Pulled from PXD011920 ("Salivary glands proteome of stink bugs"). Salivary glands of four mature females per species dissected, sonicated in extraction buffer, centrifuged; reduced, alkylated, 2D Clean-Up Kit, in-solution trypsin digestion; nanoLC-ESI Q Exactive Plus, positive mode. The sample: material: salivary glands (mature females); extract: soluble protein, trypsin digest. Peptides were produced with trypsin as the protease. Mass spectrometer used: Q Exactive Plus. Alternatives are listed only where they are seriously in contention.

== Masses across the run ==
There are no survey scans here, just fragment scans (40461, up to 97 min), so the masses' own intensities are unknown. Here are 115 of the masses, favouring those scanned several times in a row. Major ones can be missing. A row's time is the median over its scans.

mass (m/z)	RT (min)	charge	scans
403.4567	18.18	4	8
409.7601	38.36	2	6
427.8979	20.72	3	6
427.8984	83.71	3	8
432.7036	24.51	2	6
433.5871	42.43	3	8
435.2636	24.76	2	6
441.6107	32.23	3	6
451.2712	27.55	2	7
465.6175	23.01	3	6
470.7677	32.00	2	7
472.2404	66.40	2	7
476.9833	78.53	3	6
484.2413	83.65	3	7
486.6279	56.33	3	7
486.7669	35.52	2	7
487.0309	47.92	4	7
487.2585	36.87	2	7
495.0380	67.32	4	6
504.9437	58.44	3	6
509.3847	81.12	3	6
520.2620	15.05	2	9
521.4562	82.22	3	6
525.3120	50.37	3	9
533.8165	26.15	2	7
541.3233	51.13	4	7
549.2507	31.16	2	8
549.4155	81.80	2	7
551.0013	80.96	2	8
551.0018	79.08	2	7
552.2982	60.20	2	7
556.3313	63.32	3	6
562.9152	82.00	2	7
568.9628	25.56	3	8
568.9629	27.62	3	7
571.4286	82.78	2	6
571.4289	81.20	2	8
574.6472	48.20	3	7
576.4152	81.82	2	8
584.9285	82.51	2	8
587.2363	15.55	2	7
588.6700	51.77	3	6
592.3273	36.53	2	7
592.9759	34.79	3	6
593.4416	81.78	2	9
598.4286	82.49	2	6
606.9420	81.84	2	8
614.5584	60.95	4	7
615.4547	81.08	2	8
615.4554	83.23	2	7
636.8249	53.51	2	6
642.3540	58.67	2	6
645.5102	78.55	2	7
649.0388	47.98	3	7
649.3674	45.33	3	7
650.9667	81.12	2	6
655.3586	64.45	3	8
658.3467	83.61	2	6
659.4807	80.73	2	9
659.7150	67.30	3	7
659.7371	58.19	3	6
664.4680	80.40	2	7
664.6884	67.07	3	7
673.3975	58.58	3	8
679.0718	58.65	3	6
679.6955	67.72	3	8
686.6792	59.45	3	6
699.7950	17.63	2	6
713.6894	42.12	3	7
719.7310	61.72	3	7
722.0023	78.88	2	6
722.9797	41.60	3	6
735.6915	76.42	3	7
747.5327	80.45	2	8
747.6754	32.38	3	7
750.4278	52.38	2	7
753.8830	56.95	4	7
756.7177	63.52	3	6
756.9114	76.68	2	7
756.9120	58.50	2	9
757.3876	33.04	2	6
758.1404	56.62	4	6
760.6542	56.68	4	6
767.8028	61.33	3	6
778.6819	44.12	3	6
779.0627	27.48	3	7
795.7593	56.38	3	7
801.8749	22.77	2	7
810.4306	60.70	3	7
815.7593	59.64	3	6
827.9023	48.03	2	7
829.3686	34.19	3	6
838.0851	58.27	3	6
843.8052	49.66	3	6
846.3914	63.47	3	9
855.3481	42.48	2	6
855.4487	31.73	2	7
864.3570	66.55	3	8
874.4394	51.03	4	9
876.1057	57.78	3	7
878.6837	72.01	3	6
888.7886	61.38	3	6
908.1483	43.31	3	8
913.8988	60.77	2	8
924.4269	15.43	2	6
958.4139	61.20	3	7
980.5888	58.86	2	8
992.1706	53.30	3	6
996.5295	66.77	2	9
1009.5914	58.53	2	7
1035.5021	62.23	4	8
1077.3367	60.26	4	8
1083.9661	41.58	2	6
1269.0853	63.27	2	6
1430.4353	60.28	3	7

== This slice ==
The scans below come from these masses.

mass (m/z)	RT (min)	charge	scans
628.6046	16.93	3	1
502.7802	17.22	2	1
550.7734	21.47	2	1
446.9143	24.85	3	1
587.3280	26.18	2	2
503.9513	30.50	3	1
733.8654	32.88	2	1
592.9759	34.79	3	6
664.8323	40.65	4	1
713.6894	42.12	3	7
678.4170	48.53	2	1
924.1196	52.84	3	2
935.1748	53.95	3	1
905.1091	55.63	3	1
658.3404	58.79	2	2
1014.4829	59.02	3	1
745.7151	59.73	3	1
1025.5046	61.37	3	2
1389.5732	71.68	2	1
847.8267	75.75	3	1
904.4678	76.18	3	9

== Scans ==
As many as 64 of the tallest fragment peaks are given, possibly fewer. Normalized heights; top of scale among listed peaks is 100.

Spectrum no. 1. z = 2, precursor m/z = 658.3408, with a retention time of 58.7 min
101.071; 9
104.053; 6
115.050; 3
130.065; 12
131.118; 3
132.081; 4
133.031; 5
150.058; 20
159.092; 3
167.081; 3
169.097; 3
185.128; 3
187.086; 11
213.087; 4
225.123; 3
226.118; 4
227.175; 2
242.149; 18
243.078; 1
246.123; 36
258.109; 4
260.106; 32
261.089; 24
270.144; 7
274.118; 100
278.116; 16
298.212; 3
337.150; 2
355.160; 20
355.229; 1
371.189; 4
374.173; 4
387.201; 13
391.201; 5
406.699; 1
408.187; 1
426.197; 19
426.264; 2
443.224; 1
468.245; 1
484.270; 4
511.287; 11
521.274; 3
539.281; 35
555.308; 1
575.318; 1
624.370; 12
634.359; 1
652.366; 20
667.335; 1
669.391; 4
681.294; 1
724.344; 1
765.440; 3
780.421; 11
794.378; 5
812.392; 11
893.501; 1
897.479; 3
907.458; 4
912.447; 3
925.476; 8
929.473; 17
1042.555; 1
Marked peaks: y1 150.058 | y2 278.116 | y3 391.201 | y5 575.318 | y9 929.473 | y10 1042.555 | b2 274.118 | b3 387.201 | b8 812.392 | b9 925.476 | y2-H2O 260.106 | y2-NH3 261.089 | y3-NH3 374.173 | y9-NH3 912.447 | b8-H2O 794.378 | b9-H2O 907.458 | a2 246.123 | a9 897.479 | int PA 169.097 | int AL 185.128 | int PAG 226.118 | int LL 227.175 | int LQ 242.149 | int AGE 258.109 | int ALL 298.212 | int PAGE 355.160 | int GEAL 371.189 | int PAGEA 426.197 | int PAGEAL 539.281 | immonium Q 101.071 | immonium M 104.053 | immonium W 159.092
Matches:
* SWLPAGEALLQM [99%]

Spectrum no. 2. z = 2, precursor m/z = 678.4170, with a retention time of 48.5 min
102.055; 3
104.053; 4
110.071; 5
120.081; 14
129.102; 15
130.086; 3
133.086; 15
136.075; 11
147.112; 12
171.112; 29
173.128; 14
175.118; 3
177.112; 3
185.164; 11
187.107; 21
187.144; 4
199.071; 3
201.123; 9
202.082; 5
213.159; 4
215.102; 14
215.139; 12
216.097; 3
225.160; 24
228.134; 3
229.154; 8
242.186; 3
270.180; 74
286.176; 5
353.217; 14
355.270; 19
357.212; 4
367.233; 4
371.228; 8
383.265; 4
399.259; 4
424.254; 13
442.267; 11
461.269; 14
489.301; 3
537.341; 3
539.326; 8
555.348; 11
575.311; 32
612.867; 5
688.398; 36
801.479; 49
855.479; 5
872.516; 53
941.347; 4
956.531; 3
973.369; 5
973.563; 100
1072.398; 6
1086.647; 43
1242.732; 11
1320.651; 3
Marked peaks: y1 147.112 | y4 461.269 | y5 575.311 | y6 688.398 | y7 801.479 | y8 872.516 | y9 973.563 | y10 1086.647 | y12 1242.732 | b2 171.112 | b3 270.180 | b4 383.265 | b6 555.348 | y1-H2O 129.102 | y1-NH3 130.086 | y3-NH3 357.212 | y9-NH3 956.531 | y12-H2O²⁺ 612.867 | b6-H2O 537.341 | a3 242.186 | a4 355.270 | int VI-CO 185.164 | int IT-CO 187.144 | int NS 202.082 | int VI 213.159 | int IT 215.139 | int IN 228.134 | int ITA 286.176 | int GVIT 371.228 | int ITAL 399.259
Matches:
* IGVITALINSNLK [99%]

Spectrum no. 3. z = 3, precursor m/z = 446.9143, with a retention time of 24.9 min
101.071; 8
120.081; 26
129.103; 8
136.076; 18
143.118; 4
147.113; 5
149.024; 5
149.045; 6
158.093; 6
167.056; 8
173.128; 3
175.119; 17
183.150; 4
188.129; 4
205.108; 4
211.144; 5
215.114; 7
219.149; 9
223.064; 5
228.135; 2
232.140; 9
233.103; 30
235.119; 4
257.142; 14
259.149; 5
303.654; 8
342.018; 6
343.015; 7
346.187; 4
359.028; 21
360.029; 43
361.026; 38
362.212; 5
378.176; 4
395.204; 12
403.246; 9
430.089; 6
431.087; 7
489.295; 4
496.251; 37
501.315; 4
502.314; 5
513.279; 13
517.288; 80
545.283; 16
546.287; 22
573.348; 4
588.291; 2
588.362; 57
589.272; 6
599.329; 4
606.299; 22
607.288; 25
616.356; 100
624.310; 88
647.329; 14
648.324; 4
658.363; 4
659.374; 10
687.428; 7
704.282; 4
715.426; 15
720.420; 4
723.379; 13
Marked peaks: y1 175.119 | y2 232.140 | y3 395.204 | y4 496.251 | y5 624.310 | y6 723.379 | b3 403.246 | b4 517.288 | b4²⁺ 259.149 | b5 616.356 | b6 715.426 | y1-NH3 158.093 | y2-NH3 215.114 | y3-NH3 378.176 | y5-H2O 606.299 | y5-NH3 607.288 | y5-H2O²⁺ 303.654 | b5-NH3 599.329 | a4 489.295 | a5 588.362 | a6 687.428 | int VQ 228.135 | immonium Q 101.071 | immonium F 120.081 | immonium Y 136.076
Matches:
* RFVNVVQTYGR [99%]

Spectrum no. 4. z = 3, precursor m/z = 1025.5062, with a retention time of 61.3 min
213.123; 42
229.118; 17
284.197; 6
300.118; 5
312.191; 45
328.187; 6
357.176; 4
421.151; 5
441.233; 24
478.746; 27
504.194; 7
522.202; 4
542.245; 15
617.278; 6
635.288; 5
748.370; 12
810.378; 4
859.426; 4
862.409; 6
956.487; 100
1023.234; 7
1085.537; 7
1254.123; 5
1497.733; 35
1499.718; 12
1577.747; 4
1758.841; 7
Marked peaks: y7 859.426 | y8 956.487 | y8²⁺ 478.746 | y9 1085.537 | y13 1497.733 | y15 1758.841 | b2 213.123 | b3 312.191 | b4 441.233 | b13 1577.747 | a3 284.197 | int VE 229.118 | int PSD 300.118 | int VVE 328.187 | int VEQ 357.176 | int PC[+57.0215]Y 421.151 | int PC[+57.0215]YT 522.202 | int PSDLE 542.245 | int PC[+57.0215]YTL 635.288 | int PC[+57.0215]YTLI 748.370
Matches:
* [+42.0106]-AVVEQPC[+57.0215]YTLINFPSDLEPPNEMQLK [90%]

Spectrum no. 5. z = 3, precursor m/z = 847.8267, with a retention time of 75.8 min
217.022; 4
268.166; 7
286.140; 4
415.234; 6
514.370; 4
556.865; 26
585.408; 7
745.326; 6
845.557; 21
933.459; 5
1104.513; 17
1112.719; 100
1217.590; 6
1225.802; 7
Marked peaks: y4 514.370 | y5 585.408 | y7 845.557 | y10 1112.719 | y10²⁺ 556.865 | y11 1225.802 | b11 1104.513 | b12 1217.590 | b7-NH3 745.326 | int IPG 268.166 | int LGD 286.140 | int MLGL 415.234
Matches:
* ANNFAMLGLGDIVIPGIFIALLLR [90%]

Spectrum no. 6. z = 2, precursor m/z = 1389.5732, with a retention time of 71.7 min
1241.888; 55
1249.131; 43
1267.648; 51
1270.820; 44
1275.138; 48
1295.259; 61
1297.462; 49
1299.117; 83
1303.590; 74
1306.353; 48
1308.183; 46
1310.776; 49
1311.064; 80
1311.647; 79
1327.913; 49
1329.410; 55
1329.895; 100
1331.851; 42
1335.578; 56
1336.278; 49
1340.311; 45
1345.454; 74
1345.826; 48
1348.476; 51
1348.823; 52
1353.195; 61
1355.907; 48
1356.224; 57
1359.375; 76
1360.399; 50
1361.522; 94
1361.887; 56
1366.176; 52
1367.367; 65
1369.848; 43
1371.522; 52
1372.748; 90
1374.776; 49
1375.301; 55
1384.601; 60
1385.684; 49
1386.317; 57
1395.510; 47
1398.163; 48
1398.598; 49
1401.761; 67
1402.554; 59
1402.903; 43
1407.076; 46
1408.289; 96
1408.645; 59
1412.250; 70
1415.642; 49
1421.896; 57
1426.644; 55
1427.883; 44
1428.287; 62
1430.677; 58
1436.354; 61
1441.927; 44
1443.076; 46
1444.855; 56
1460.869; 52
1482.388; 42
Marked peaks: -
Matches: no peptide assigned

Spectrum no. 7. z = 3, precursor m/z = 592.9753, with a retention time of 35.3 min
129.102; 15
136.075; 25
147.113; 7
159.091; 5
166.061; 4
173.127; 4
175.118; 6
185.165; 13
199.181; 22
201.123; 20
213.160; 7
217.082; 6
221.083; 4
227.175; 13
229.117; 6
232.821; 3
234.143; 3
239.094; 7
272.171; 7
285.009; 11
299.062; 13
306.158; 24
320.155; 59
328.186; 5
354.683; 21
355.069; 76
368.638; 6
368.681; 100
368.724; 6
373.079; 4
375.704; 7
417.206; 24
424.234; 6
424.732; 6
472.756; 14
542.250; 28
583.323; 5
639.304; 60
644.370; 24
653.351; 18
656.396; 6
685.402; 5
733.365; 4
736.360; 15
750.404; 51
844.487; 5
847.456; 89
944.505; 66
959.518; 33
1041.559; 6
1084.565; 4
Marked peaks: -
Matches: no reliable match

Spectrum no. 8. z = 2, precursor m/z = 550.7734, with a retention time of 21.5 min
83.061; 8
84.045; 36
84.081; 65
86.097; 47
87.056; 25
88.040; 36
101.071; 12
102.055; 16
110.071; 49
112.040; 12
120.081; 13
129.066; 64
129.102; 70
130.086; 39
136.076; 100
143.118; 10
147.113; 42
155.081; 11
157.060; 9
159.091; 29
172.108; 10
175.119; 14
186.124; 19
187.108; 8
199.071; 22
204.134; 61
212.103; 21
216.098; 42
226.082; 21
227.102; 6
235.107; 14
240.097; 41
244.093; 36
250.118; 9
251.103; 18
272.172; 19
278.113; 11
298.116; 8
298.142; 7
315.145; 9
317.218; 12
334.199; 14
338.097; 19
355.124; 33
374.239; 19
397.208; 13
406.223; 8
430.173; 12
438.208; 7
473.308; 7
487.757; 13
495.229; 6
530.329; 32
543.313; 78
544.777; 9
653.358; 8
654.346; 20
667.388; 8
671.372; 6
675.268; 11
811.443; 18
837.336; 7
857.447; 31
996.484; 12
Marked peaks: y1 147.113 | y3 317.218 | y5 543.313 | y6 671.372 | y7 857.447 | b2 244.093 | b3 430.173 | y1-H2O 129.102 | y1-NH3 130.086 | y6-H2O 653.358 | y6-NH3 654.346 | b2-H2O 226.082 | a1 87.056 | a2 216.098 | int PEA 298.142 | int PEAV 397.208 | immonium E-H2O 84.045 | immonium K-NH3 84.081 | immonium Q 101.071 | immonium E 102.055 | immonium W 159.091
Matches:
* NEWQPEAVK [99%]

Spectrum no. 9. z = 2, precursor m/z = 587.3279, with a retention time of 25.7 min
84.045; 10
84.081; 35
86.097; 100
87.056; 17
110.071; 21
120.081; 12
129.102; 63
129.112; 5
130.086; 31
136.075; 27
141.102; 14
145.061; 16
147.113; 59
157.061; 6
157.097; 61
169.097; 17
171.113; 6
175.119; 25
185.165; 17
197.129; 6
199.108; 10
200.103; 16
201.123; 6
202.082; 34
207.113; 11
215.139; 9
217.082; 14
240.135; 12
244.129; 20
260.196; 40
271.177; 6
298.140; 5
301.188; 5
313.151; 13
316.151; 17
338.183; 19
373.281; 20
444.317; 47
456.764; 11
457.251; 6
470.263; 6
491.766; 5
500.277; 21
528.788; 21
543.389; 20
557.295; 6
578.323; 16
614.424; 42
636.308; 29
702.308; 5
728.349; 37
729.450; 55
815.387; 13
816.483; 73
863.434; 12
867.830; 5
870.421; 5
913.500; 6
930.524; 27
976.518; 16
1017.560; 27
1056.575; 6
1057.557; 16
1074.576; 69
Marked peaks: y1 147.113 | y2 260.196 | y3 373.281 | y4 444.317 | y5 543.389 | y6 614.424 | y7 729.450 | y8 816.483 | y9 930.524 | y10 1017.560 | y11 1074.576 | b2 157.097 | b3 244.129 | y1-NH3 130.086 | y9-NH3 913.500 | y9-H2O²⁺ 456.764 | y9-NH3²⁺ 457.251 | y10-H2O²⁺ 500.277 | y11-H2O 1056.575 | y11-NH3 1057.557 | y11-H2O²⁺ 528.788 | a2 129.102 | precursor-H2O²⁺ 578.323 | int GS 145.061 | int AV 171.113 | int SN 202.082 | immonium K-NH3 84.081 | immonium L/I 86.097 | immonium N 87.056
Matches:
* VGSNSDAVALIK [99%]

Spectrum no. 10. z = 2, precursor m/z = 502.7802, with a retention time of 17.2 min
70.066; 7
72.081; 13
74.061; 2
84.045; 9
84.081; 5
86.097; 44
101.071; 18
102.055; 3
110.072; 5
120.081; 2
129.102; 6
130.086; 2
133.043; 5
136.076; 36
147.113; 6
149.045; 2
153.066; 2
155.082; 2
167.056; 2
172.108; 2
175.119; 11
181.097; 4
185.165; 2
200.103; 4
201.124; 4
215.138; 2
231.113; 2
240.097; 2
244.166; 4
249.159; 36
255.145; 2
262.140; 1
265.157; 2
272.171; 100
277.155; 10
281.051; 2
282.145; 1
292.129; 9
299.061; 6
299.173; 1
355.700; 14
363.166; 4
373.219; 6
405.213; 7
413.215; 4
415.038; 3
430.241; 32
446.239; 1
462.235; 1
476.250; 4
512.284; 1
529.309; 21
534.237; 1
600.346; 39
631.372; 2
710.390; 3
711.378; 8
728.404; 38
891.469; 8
Marked peaks: y1 175.119 | y2 272.171 | y3 373.219 | y4 430.241 | y5 529.309 | y5²⁺ 265.157 | y6 600.346 | y7 728.404 | y8 891.469 | y8²⁺ 446.239 | b2 277.155 | b3 405.213 | b4 476.250 | y2-NH3 255.145 | y4-NH3 413.215 | y5-NH3 512.284 | y7-H2O 710.390 | y7-NH3 711.378 | y7-H2O²⁺ 355.700 | a2 249.159 | int QA-CO 172.108 | int QA 200.103 | int YQ 292.129 | int QAV 299.173 | int YQA 363.166 | int YQAV 462.235 | immonium P 70.066 | immonium V 72.081 | immonium T 74.061 | immonium Q-NH3 84.045 | immonium L/I 86.097 | immonium Q 101.071 | immonium Y 136.076
Matches:
* IYQAVGTPR [40%]
* IYQAVGPTR [30%]
Two adjacent residues could be the other way round.

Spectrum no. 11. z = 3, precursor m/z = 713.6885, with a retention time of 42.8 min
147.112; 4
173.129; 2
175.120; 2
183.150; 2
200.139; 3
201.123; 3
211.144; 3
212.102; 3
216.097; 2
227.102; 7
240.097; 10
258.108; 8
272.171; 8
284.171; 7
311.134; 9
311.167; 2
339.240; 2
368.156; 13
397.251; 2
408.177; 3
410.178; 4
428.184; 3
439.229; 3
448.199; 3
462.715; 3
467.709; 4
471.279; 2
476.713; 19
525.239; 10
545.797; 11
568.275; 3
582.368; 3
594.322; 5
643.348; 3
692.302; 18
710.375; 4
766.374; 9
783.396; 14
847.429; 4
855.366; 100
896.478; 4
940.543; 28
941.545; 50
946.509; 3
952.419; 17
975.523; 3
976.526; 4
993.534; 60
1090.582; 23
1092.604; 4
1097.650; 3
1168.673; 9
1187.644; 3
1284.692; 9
Marked peaks: y1 147.112 | y2 284.171 | y3 397.251 | y6 783.396 | y7 896.478 | y8 993.534 | y9 1090.582 | y9²⁺ 545.797 | y10 1187.644 | y10²⁺ 594.322 | y11 1284.692 | b3 408.177 | b5 692.302 | b6 855.366 | b6²⁺ 428.184 | b7 952.419 | b7²⁺ 476.713 | b8²⁺ 525.239 | y6-NH3 766.374 | y8-H2O 975.523 | b2-H2O 227.102 | b7-H2O²⁺ 467.709 | int PL-CO 183.150 | int PL 211.144 | int QE-H2O 240.097 | int QE 258.108 | int YFH 448.199 | int PLQEEL 710.375
Matches:
* [+42.0106]-TTYFHYPPPPLQEELHK [99%]

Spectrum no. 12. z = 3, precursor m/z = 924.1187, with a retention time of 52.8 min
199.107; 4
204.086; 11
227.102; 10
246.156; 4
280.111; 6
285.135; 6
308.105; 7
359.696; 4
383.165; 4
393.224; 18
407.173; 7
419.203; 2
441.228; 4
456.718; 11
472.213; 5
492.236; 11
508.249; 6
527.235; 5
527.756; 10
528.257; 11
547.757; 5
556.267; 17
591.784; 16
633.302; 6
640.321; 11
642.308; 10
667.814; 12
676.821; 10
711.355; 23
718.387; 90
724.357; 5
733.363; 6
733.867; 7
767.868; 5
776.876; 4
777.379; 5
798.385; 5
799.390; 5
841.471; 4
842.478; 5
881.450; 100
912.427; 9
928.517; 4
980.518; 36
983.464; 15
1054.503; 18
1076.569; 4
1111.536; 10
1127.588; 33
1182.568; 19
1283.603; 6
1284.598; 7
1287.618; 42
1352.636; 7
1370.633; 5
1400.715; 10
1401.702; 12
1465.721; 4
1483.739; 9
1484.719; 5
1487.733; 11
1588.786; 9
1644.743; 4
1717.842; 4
Marked peaks: y2 246.156 | y3 393.224 | y4 508.249 | y6 718.387 | y6²⁺ 359.696 | y7 881.450 | y7²⁺ 441.228 | y8 980.518 | y9 1127.588 | y10 1287.618 | y11 1400.715 | y12 1487.733 | y13 1588.786 | b2 285.135 | b5 527.235 | b6 640.321 | b7 711.355 | b8 798.385 | b10 912.427 | b10²⁺ 456.718 | b11 983.464 | b11²⁺ 492.236 | b12 1054.503 | b12²⁺ 527.756 | b13 1111.536 | b13²⁺ 556.267 | b14 1182.568 | b14²⁺ 591.784 | b15 1283.603 | b15²⁺ 642.308 | b16 1370.633 | b17 1483.739 | b9-H2O²⁺ 419.203 | b13-NH3²⁺ 547.757 | b15-H2O²⁺ 633.302 | b16-H2O 1352.636 | b16-H2O²⁺ 676.821 | b17-H2O 1465.721 | b17-H2O²⁺ 733.363 | int C[+57.0215]F-CO 280.111 | int C[+57.0215]F 308.105 | int C[+57.0215]FV 407.173 | b12²⁺ isotope 528.257 | b17-H2O²⁺ isotope 733.867 | b8 isotope 799.390 | b15 isotope 1284.598
Matches:
* HFAGNLASGGAAGATSLC[+57.0215]FVYPLDFAR [99%]

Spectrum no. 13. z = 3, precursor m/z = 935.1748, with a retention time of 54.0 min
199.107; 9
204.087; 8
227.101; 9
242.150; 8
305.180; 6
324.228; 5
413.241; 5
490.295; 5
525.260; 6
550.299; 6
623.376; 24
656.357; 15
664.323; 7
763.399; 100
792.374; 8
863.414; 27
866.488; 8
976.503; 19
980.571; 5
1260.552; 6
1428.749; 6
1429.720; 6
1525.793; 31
Marked peaks: y3 305.180 | y7 664.323 | y8 792.374 | y9 863.414 | y10 976.503 | y14 1428.749 | y15 1525.793 | y15²⁺ 763.399 | b2 242.150 | b6 656.357 | b8 866.488 | b5-H2O 525.260 | int LPI 324.228 | int LLAD 413.241 | int PPQNL 550.299 | int PILLAD 623.376
Matches:
* IQETALPILLADPPQNLIAQSQSGTGK [90%]

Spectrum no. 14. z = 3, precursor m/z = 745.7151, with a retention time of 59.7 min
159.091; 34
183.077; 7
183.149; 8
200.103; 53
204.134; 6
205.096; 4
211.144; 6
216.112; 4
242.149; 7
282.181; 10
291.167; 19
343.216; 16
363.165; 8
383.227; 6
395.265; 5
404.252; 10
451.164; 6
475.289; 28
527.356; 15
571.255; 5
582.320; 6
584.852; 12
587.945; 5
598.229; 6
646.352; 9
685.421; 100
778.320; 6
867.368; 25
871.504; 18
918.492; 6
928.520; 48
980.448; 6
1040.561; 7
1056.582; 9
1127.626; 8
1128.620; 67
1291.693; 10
Marked peaks: y2 204.134 | y3 291.167 | y4 404.252 | y5 475.289 | y7 685.421 | y7²⁺ 343.216 | y8 871.504 | y9 928.520 | y10 1056.582 | y11 1127.626 | b4 451.164 | b5 598.229 | b8 867.368 | b9 980.448 | b7-H2O 778.320 | int PI-CO 183.149 | int QA 200.103 | int GF 205.096 | int PI 211.144 | int IQ 242.149 | int PIA 282.181 | int PTAI 383.227 | int PIAL 395.265 | int PTAIQA 582.320 | immonium W 159.091
Matches:
* MGFDFPTAIQAQGWPIALSGK [99%]

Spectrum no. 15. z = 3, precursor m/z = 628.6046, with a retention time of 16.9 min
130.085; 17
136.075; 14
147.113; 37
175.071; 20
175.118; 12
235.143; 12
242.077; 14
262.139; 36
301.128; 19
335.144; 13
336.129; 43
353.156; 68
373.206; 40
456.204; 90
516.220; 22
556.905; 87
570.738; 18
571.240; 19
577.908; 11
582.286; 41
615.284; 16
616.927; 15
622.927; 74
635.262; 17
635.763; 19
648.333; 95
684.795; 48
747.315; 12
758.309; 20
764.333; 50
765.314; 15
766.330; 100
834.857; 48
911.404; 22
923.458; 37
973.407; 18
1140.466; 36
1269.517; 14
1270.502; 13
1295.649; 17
Marked peaks: y1 147.113 | y2 262.139 | y6 764.333 | y7 911.404 | y7²⁺ 456.204 | y10 1140.466 | y10²⁺ 570.738 | y11 1269.517 | y11²⁺ 635.262 | y12²⁺ 684.795 | y13²⁺ 766.330 | y14²⁺ 834.857 | y14³⁺ 556.905 | b3 353.156 | b4 516.220 | b5 615.284 | b9 973.407 | b13²⁺ 747.315 | y1-NH3 130.085 | b3-H2O 335.144 | b3-NH3 336.129 | precursor-NH3³⁺ 622.927 | int HY 301.128 | immonium Y 136.075 | y10²⁺ isotope 571.240 | y11²⁺ isotope 635.763
Matches:
* TNHYVEGGDFGC[+57.0215]REDK [99%]

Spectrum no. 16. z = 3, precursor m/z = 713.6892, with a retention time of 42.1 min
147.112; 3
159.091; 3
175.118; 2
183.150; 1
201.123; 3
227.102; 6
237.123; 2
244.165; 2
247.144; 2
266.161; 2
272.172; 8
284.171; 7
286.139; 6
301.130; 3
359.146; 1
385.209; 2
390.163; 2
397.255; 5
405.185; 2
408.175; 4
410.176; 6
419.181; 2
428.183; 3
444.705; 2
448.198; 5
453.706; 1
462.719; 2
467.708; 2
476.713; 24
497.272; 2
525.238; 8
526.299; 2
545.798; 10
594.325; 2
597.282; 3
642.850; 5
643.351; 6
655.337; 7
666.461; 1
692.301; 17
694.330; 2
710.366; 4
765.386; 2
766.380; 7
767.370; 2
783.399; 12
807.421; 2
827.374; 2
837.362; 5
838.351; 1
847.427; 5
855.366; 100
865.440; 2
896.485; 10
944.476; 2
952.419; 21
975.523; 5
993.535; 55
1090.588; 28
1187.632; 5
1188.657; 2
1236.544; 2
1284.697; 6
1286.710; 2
Same precursor as scan 11. Recurring here: that scan's y6, y7, y8, y9, y9²⁺, y10, y10²⁺ and y11.
Marked peaks: y1 147.112 | y2 284.171 | y3 397.255 | y4 526.299 | y5 655.337 | y6 783.399 | y7 896.485 | y8 993.535 | y8²⁺ 497.272 | y9 1090.588 | y9²⁺ 545.798 | y10 1187.632 | y10²⁺ 594.325 | y11 1284.697 | y11²⁺ 642.850 | b3 408.175 | b5 692.301 | b6 855.366 | b6²⁺ 428.183 | b7 952.419 | b7²⁺ 476.713 | b8²⁺ 525.238 | y2-H2O 266.161 | y6-H2O 765.386 | y8-H2O 975.523 | b2-H2O 227.102 | b3-H2O 390.163 | b6-H2O 837.362 | b6-H2O²⁺ 419.181 | b7-H2O²⁺ 467.708 | a6 827.374 | int HY 301.130 | int YFH 448.198 | int PLQEEL 710.366 | y11²⁺ isotope 643.351
Matches:
* [+42.0106]-TTYFHYPPPPLQEELHK [99%]

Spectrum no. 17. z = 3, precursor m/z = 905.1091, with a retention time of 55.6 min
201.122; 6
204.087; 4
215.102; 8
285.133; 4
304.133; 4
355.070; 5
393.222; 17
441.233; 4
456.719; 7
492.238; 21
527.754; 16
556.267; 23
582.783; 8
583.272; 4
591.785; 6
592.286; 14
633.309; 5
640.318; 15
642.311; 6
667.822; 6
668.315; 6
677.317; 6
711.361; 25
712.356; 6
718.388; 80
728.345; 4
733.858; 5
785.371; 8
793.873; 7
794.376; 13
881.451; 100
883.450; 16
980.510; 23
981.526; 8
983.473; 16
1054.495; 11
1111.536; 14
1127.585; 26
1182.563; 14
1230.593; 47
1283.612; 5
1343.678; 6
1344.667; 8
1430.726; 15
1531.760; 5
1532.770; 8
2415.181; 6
Compared with scan 12, the neutral mass is about 57.03 Da lighter. Shared peaks include that scan's b15, b15²⁺, y3, y6, y7, y7²⁺, y8 and y9. Moved by the same mass: that scan's y10 to 1230.593, y11 to 1343.678, y12 to 1430.726, y13 to 1531.760.
Marked peaks: y3 393.222 | y6 718.388 | y7 881.451 | y7²⁺ 441.233 | y8 980.510 | y9 1127.585 | y10 1230.593 | y11 1343.678 | y12 1430.726 | y13 1531.760 | b2 285.133 | b6 640.318 | b7 711.361 | b10²⁺ 456.719 | b11 983.473 | b11²⁺ 492.238 | b12 1054.495 | b12²⁺ 527.754 | b13 1111.536 | b13²⁺ 556.267 | b14 1182.563 | b14²⁺ 591.785 | b15 1283.612 | b15²⁺ 642.311 | b18²⁺ 793.873 | b14-H2O²⁺ 582.783 | b14-NH3²⁺ 583.272 | b15-H2O²⁺ 633.309 | b16-NH3²⁺ 677.317 | b17-NH3²⁺ 733.858 | int SL 201.122 | int SLC 304.133 | b18²⁺ isotope 794.376 | y13 isotope 1532.770
Matches:
* HFAGNLASGGAAGATSLCFVYPLDFAR [99%]

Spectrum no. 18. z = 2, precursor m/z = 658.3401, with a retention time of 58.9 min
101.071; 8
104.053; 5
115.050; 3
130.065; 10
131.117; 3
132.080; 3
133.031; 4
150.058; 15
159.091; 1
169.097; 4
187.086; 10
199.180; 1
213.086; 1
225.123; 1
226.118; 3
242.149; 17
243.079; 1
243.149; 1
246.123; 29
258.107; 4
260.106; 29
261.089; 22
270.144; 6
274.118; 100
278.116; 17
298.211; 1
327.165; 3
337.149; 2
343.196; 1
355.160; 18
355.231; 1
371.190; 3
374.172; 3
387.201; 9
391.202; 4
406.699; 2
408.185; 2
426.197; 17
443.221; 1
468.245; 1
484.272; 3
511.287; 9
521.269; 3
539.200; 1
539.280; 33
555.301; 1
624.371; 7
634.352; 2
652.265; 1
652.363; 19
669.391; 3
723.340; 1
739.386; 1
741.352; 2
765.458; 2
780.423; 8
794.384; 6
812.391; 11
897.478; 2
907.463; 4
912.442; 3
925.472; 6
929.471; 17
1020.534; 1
The same precursor as scan 1 and at about the same time. Recurring here: that scan's b2, b3, b8, b9, y1, y2, y3 and y9.
Marked peaks: y1 150.058 | y2 278.116 | y3 391.202 | y9 929.471 | b2 274.118 | b3 387.201 | b7 741.352 | b8 812.391 | b9 925.472 | y2-H2O 260.106 | y2-NH3 261.089 | y3-NH3 374.172 | y9-NH3 912.442 | b7-H2O 723.340 | b8-H2O 794.384 | b9-H2O 907.463 | a2 246.123 | a9 897.478 | int PA 169.097 | int PAG 226.118 | int LQ 242.149 | int AGE 258.107 | int ALL 298.211 | int PAGE 355.160 | int LLQ 355.231 | int GEAL 371.190 | int PAGEA 426.197 | int PAGEAL 539.280 | immonium Q 101.071 | immonium M 104.053 | immonium W 159.091
Matches:
* SWLPAGEALLQM [99%]

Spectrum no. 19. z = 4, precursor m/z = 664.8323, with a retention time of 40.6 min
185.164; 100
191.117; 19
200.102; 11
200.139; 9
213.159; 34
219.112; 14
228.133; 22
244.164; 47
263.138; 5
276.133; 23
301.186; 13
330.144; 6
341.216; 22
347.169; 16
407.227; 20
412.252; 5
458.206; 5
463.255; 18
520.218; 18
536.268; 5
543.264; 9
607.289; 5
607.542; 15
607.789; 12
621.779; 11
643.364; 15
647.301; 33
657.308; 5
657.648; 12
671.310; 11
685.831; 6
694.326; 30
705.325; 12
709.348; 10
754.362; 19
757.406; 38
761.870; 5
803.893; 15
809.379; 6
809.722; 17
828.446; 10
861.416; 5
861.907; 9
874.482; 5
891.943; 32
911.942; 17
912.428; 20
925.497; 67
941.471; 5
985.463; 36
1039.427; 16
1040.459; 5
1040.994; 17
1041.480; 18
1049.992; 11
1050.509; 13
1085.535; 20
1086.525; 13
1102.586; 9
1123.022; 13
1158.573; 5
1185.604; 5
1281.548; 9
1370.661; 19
Marked peaks: y3 301.186 | y5 643.364 | y6 757.406 | y7 828.446 | y8 925.497 | y8²⁺ 463.255 | y9 1085.535 | y9²⁺ 543.264 | y12 1370.661 | y12²⁺ 685.831 | y13²⁺ 754.362 | y14²⁺ 803.893 | y14³⁺ 536.268 | y15²⁺ 861.416 | y16²⁺ 911.942 | y17²⁺ 985.463 | y17³⁺ 657.308 | y19²⁺ 1123.022 | b2 213.159 | b3 341.216 | b4 412.252 | b9 1050.509 | y18-NH3²⁺ 1040.994 | a2 185.164 | int AF-CO 191.117 | int QA 200.102 | int VQ-CO 200.139 | int AF 219.112 | int VQ 228.133 | int FQ 276.133 | int QAF 347.169
Matches:
* LVQAFQFTDVHGEVC[+57.0215]PANWRPGK [99%]

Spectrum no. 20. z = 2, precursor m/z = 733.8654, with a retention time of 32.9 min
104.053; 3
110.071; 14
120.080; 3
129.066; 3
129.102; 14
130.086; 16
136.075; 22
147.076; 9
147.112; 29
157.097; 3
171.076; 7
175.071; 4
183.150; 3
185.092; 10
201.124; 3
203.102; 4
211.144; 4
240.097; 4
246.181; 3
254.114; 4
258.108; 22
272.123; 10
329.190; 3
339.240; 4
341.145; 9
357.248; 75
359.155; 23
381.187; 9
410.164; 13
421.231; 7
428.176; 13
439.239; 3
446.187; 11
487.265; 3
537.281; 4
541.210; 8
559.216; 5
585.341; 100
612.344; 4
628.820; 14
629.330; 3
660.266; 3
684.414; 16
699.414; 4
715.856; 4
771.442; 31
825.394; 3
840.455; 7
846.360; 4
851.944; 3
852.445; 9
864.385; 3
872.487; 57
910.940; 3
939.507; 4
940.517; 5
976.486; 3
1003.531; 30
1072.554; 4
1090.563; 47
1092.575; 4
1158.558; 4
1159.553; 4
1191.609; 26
Marked peaks: y1 147.112 | y3 357.248 | y5 585.341 | y6 684.414 | y7 771.442 | y8 872.487 | y9 1003.531 | y10 1090.563 | y11 1191.609 | b2 175.071 | y1-H2O 129.102 | y1-NH3 130.086 | y3-H2O 339.240 | y10-H2O 1072.554 | b3-H2O 258.108 | b4-H2O 359.155 | b5-H2O 446.187 | a2 147.076 | int PL-CO 183.150 | int TT-H2O 185.092 | int TT 203.102 | int PL 211.144 | int PMPL 439.239 | immonium M 104.053
Matches:
* SSTTSMTSVPMPLK [99%]

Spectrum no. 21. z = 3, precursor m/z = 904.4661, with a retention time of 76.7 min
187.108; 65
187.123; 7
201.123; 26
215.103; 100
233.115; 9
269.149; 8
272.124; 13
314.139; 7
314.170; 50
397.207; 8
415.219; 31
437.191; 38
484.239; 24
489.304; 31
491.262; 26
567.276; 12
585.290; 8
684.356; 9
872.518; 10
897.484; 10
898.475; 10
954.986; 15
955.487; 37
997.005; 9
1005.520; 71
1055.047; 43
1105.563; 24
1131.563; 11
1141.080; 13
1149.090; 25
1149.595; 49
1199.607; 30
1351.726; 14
Marked peaks: -
Matches: no confident match

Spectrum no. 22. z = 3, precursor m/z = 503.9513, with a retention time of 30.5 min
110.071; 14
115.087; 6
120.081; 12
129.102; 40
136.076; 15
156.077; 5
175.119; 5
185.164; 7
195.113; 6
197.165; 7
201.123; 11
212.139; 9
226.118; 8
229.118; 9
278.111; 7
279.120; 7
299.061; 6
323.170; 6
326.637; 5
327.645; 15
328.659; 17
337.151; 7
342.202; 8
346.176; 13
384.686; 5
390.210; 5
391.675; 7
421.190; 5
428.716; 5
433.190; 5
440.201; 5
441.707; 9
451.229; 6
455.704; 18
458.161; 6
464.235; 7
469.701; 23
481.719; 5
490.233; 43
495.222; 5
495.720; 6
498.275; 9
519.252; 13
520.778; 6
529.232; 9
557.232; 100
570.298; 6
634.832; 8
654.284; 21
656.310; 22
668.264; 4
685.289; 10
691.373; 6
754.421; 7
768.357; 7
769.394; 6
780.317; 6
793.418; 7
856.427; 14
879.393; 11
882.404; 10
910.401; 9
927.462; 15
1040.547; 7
Marked peaks: y1 175.119 | y3 390.210 | y4 519.252 | y5 656.310 | y5²⁺ 328.659 | y6 769.394 | y7 856.427 | y7²⁺ 428.716 | y8 927.462 | y8²⁺ 464.235 | y9 1040.547 | y9²⁺ 520.778 | y11²⁺ 634.832 | y12²⁺ 691.373 | precursor-NH3³⁺ 498.275 | int LDI 342.202 | immonium H 110.071
Matches:
* KLDILASIHENTR [99%]

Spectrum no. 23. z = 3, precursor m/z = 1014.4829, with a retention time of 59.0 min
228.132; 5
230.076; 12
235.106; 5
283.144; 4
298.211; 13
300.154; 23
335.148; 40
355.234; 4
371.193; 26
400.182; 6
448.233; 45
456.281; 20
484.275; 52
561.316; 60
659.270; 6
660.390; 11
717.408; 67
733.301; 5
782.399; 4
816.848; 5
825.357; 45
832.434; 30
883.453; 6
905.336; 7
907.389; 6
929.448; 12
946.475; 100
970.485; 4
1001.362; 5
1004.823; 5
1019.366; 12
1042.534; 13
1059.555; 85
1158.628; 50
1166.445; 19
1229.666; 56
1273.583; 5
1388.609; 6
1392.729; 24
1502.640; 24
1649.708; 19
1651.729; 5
Marked peaks: y2 335.148 | y3 448.233 | y4 561.316 | y5 660.390 | y6 717.408 | y7 832.434 | y8 946.475 | y9 1059.555 | y10 1158.628 | y11 1229.666 | y12 1392.729 | b3 298.211 | b4 355.234 | b5 484.275 | b8 782.399 | b9 883.453 | b10 970.485 | b13 1273.583 | b14 1388.609 | b15 1502.640 | b16 1649.708 | y8-NH3 929.448 | y9-NH3 1042.534 | a5 456.281 | int LN 228.132 | int DN 230.076 | int YA 235.106 | int IGE 300.154 | int PSNT 400.182
Matches:
* AIIGEPSNTSGDMDNFYAVLNDGVLLC[+57.0215]R [99%]

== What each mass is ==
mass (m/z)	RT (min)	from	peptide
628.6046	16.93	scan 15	TNHYVEGGDFGC[+57.0215]REDK
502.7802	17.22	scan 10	IYQAVGTPR (only a guess)
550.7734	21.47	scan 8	NEWQPEAVK
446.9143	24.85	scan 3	RFVNVVQTYGR
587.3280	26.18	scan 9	VGSNSDAVALIK
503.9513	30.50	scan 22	KLDILASIHENTR
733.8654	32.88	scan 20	SSTTSMTSVPMPLK
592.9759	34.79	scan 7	unlabelled
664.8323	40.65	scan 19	LVQAFQFTDVHGEVC[+57.0215]PANWRPGK
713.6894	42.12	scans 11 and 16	[+42.0106]-TTYFHYPPPPLQEELHK
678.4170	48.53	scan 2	IGVITALINSNLK
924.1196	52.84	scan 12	HFAGNLASGGAAGATSLC[+57.0215]FVYPLDFAR
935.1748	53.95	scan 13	IQETALPILLADPPQNLIAQSQSGTGK
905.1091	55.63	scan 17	HFAGNLASGGAAGATSLCFVYPLDFAR
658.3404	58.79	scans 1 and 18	SWLPAGEALLQM
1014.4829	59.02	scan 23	AIIGEPSNTSGDMDNFYAVLNDGVLLC[+57.0215]R
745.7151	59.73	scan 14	MGFDFPTAIQAQGWPIALSGK
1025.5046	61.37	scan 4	[+42.0106]-AVVEQPC[+57.0215]YTLINFPSDLEPPNEMQLK
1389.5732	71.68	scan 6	unlabelled
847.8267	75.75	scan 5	ANNFAMLGLGDIVIPGIFIALLLR
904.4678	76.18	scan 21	unlabelled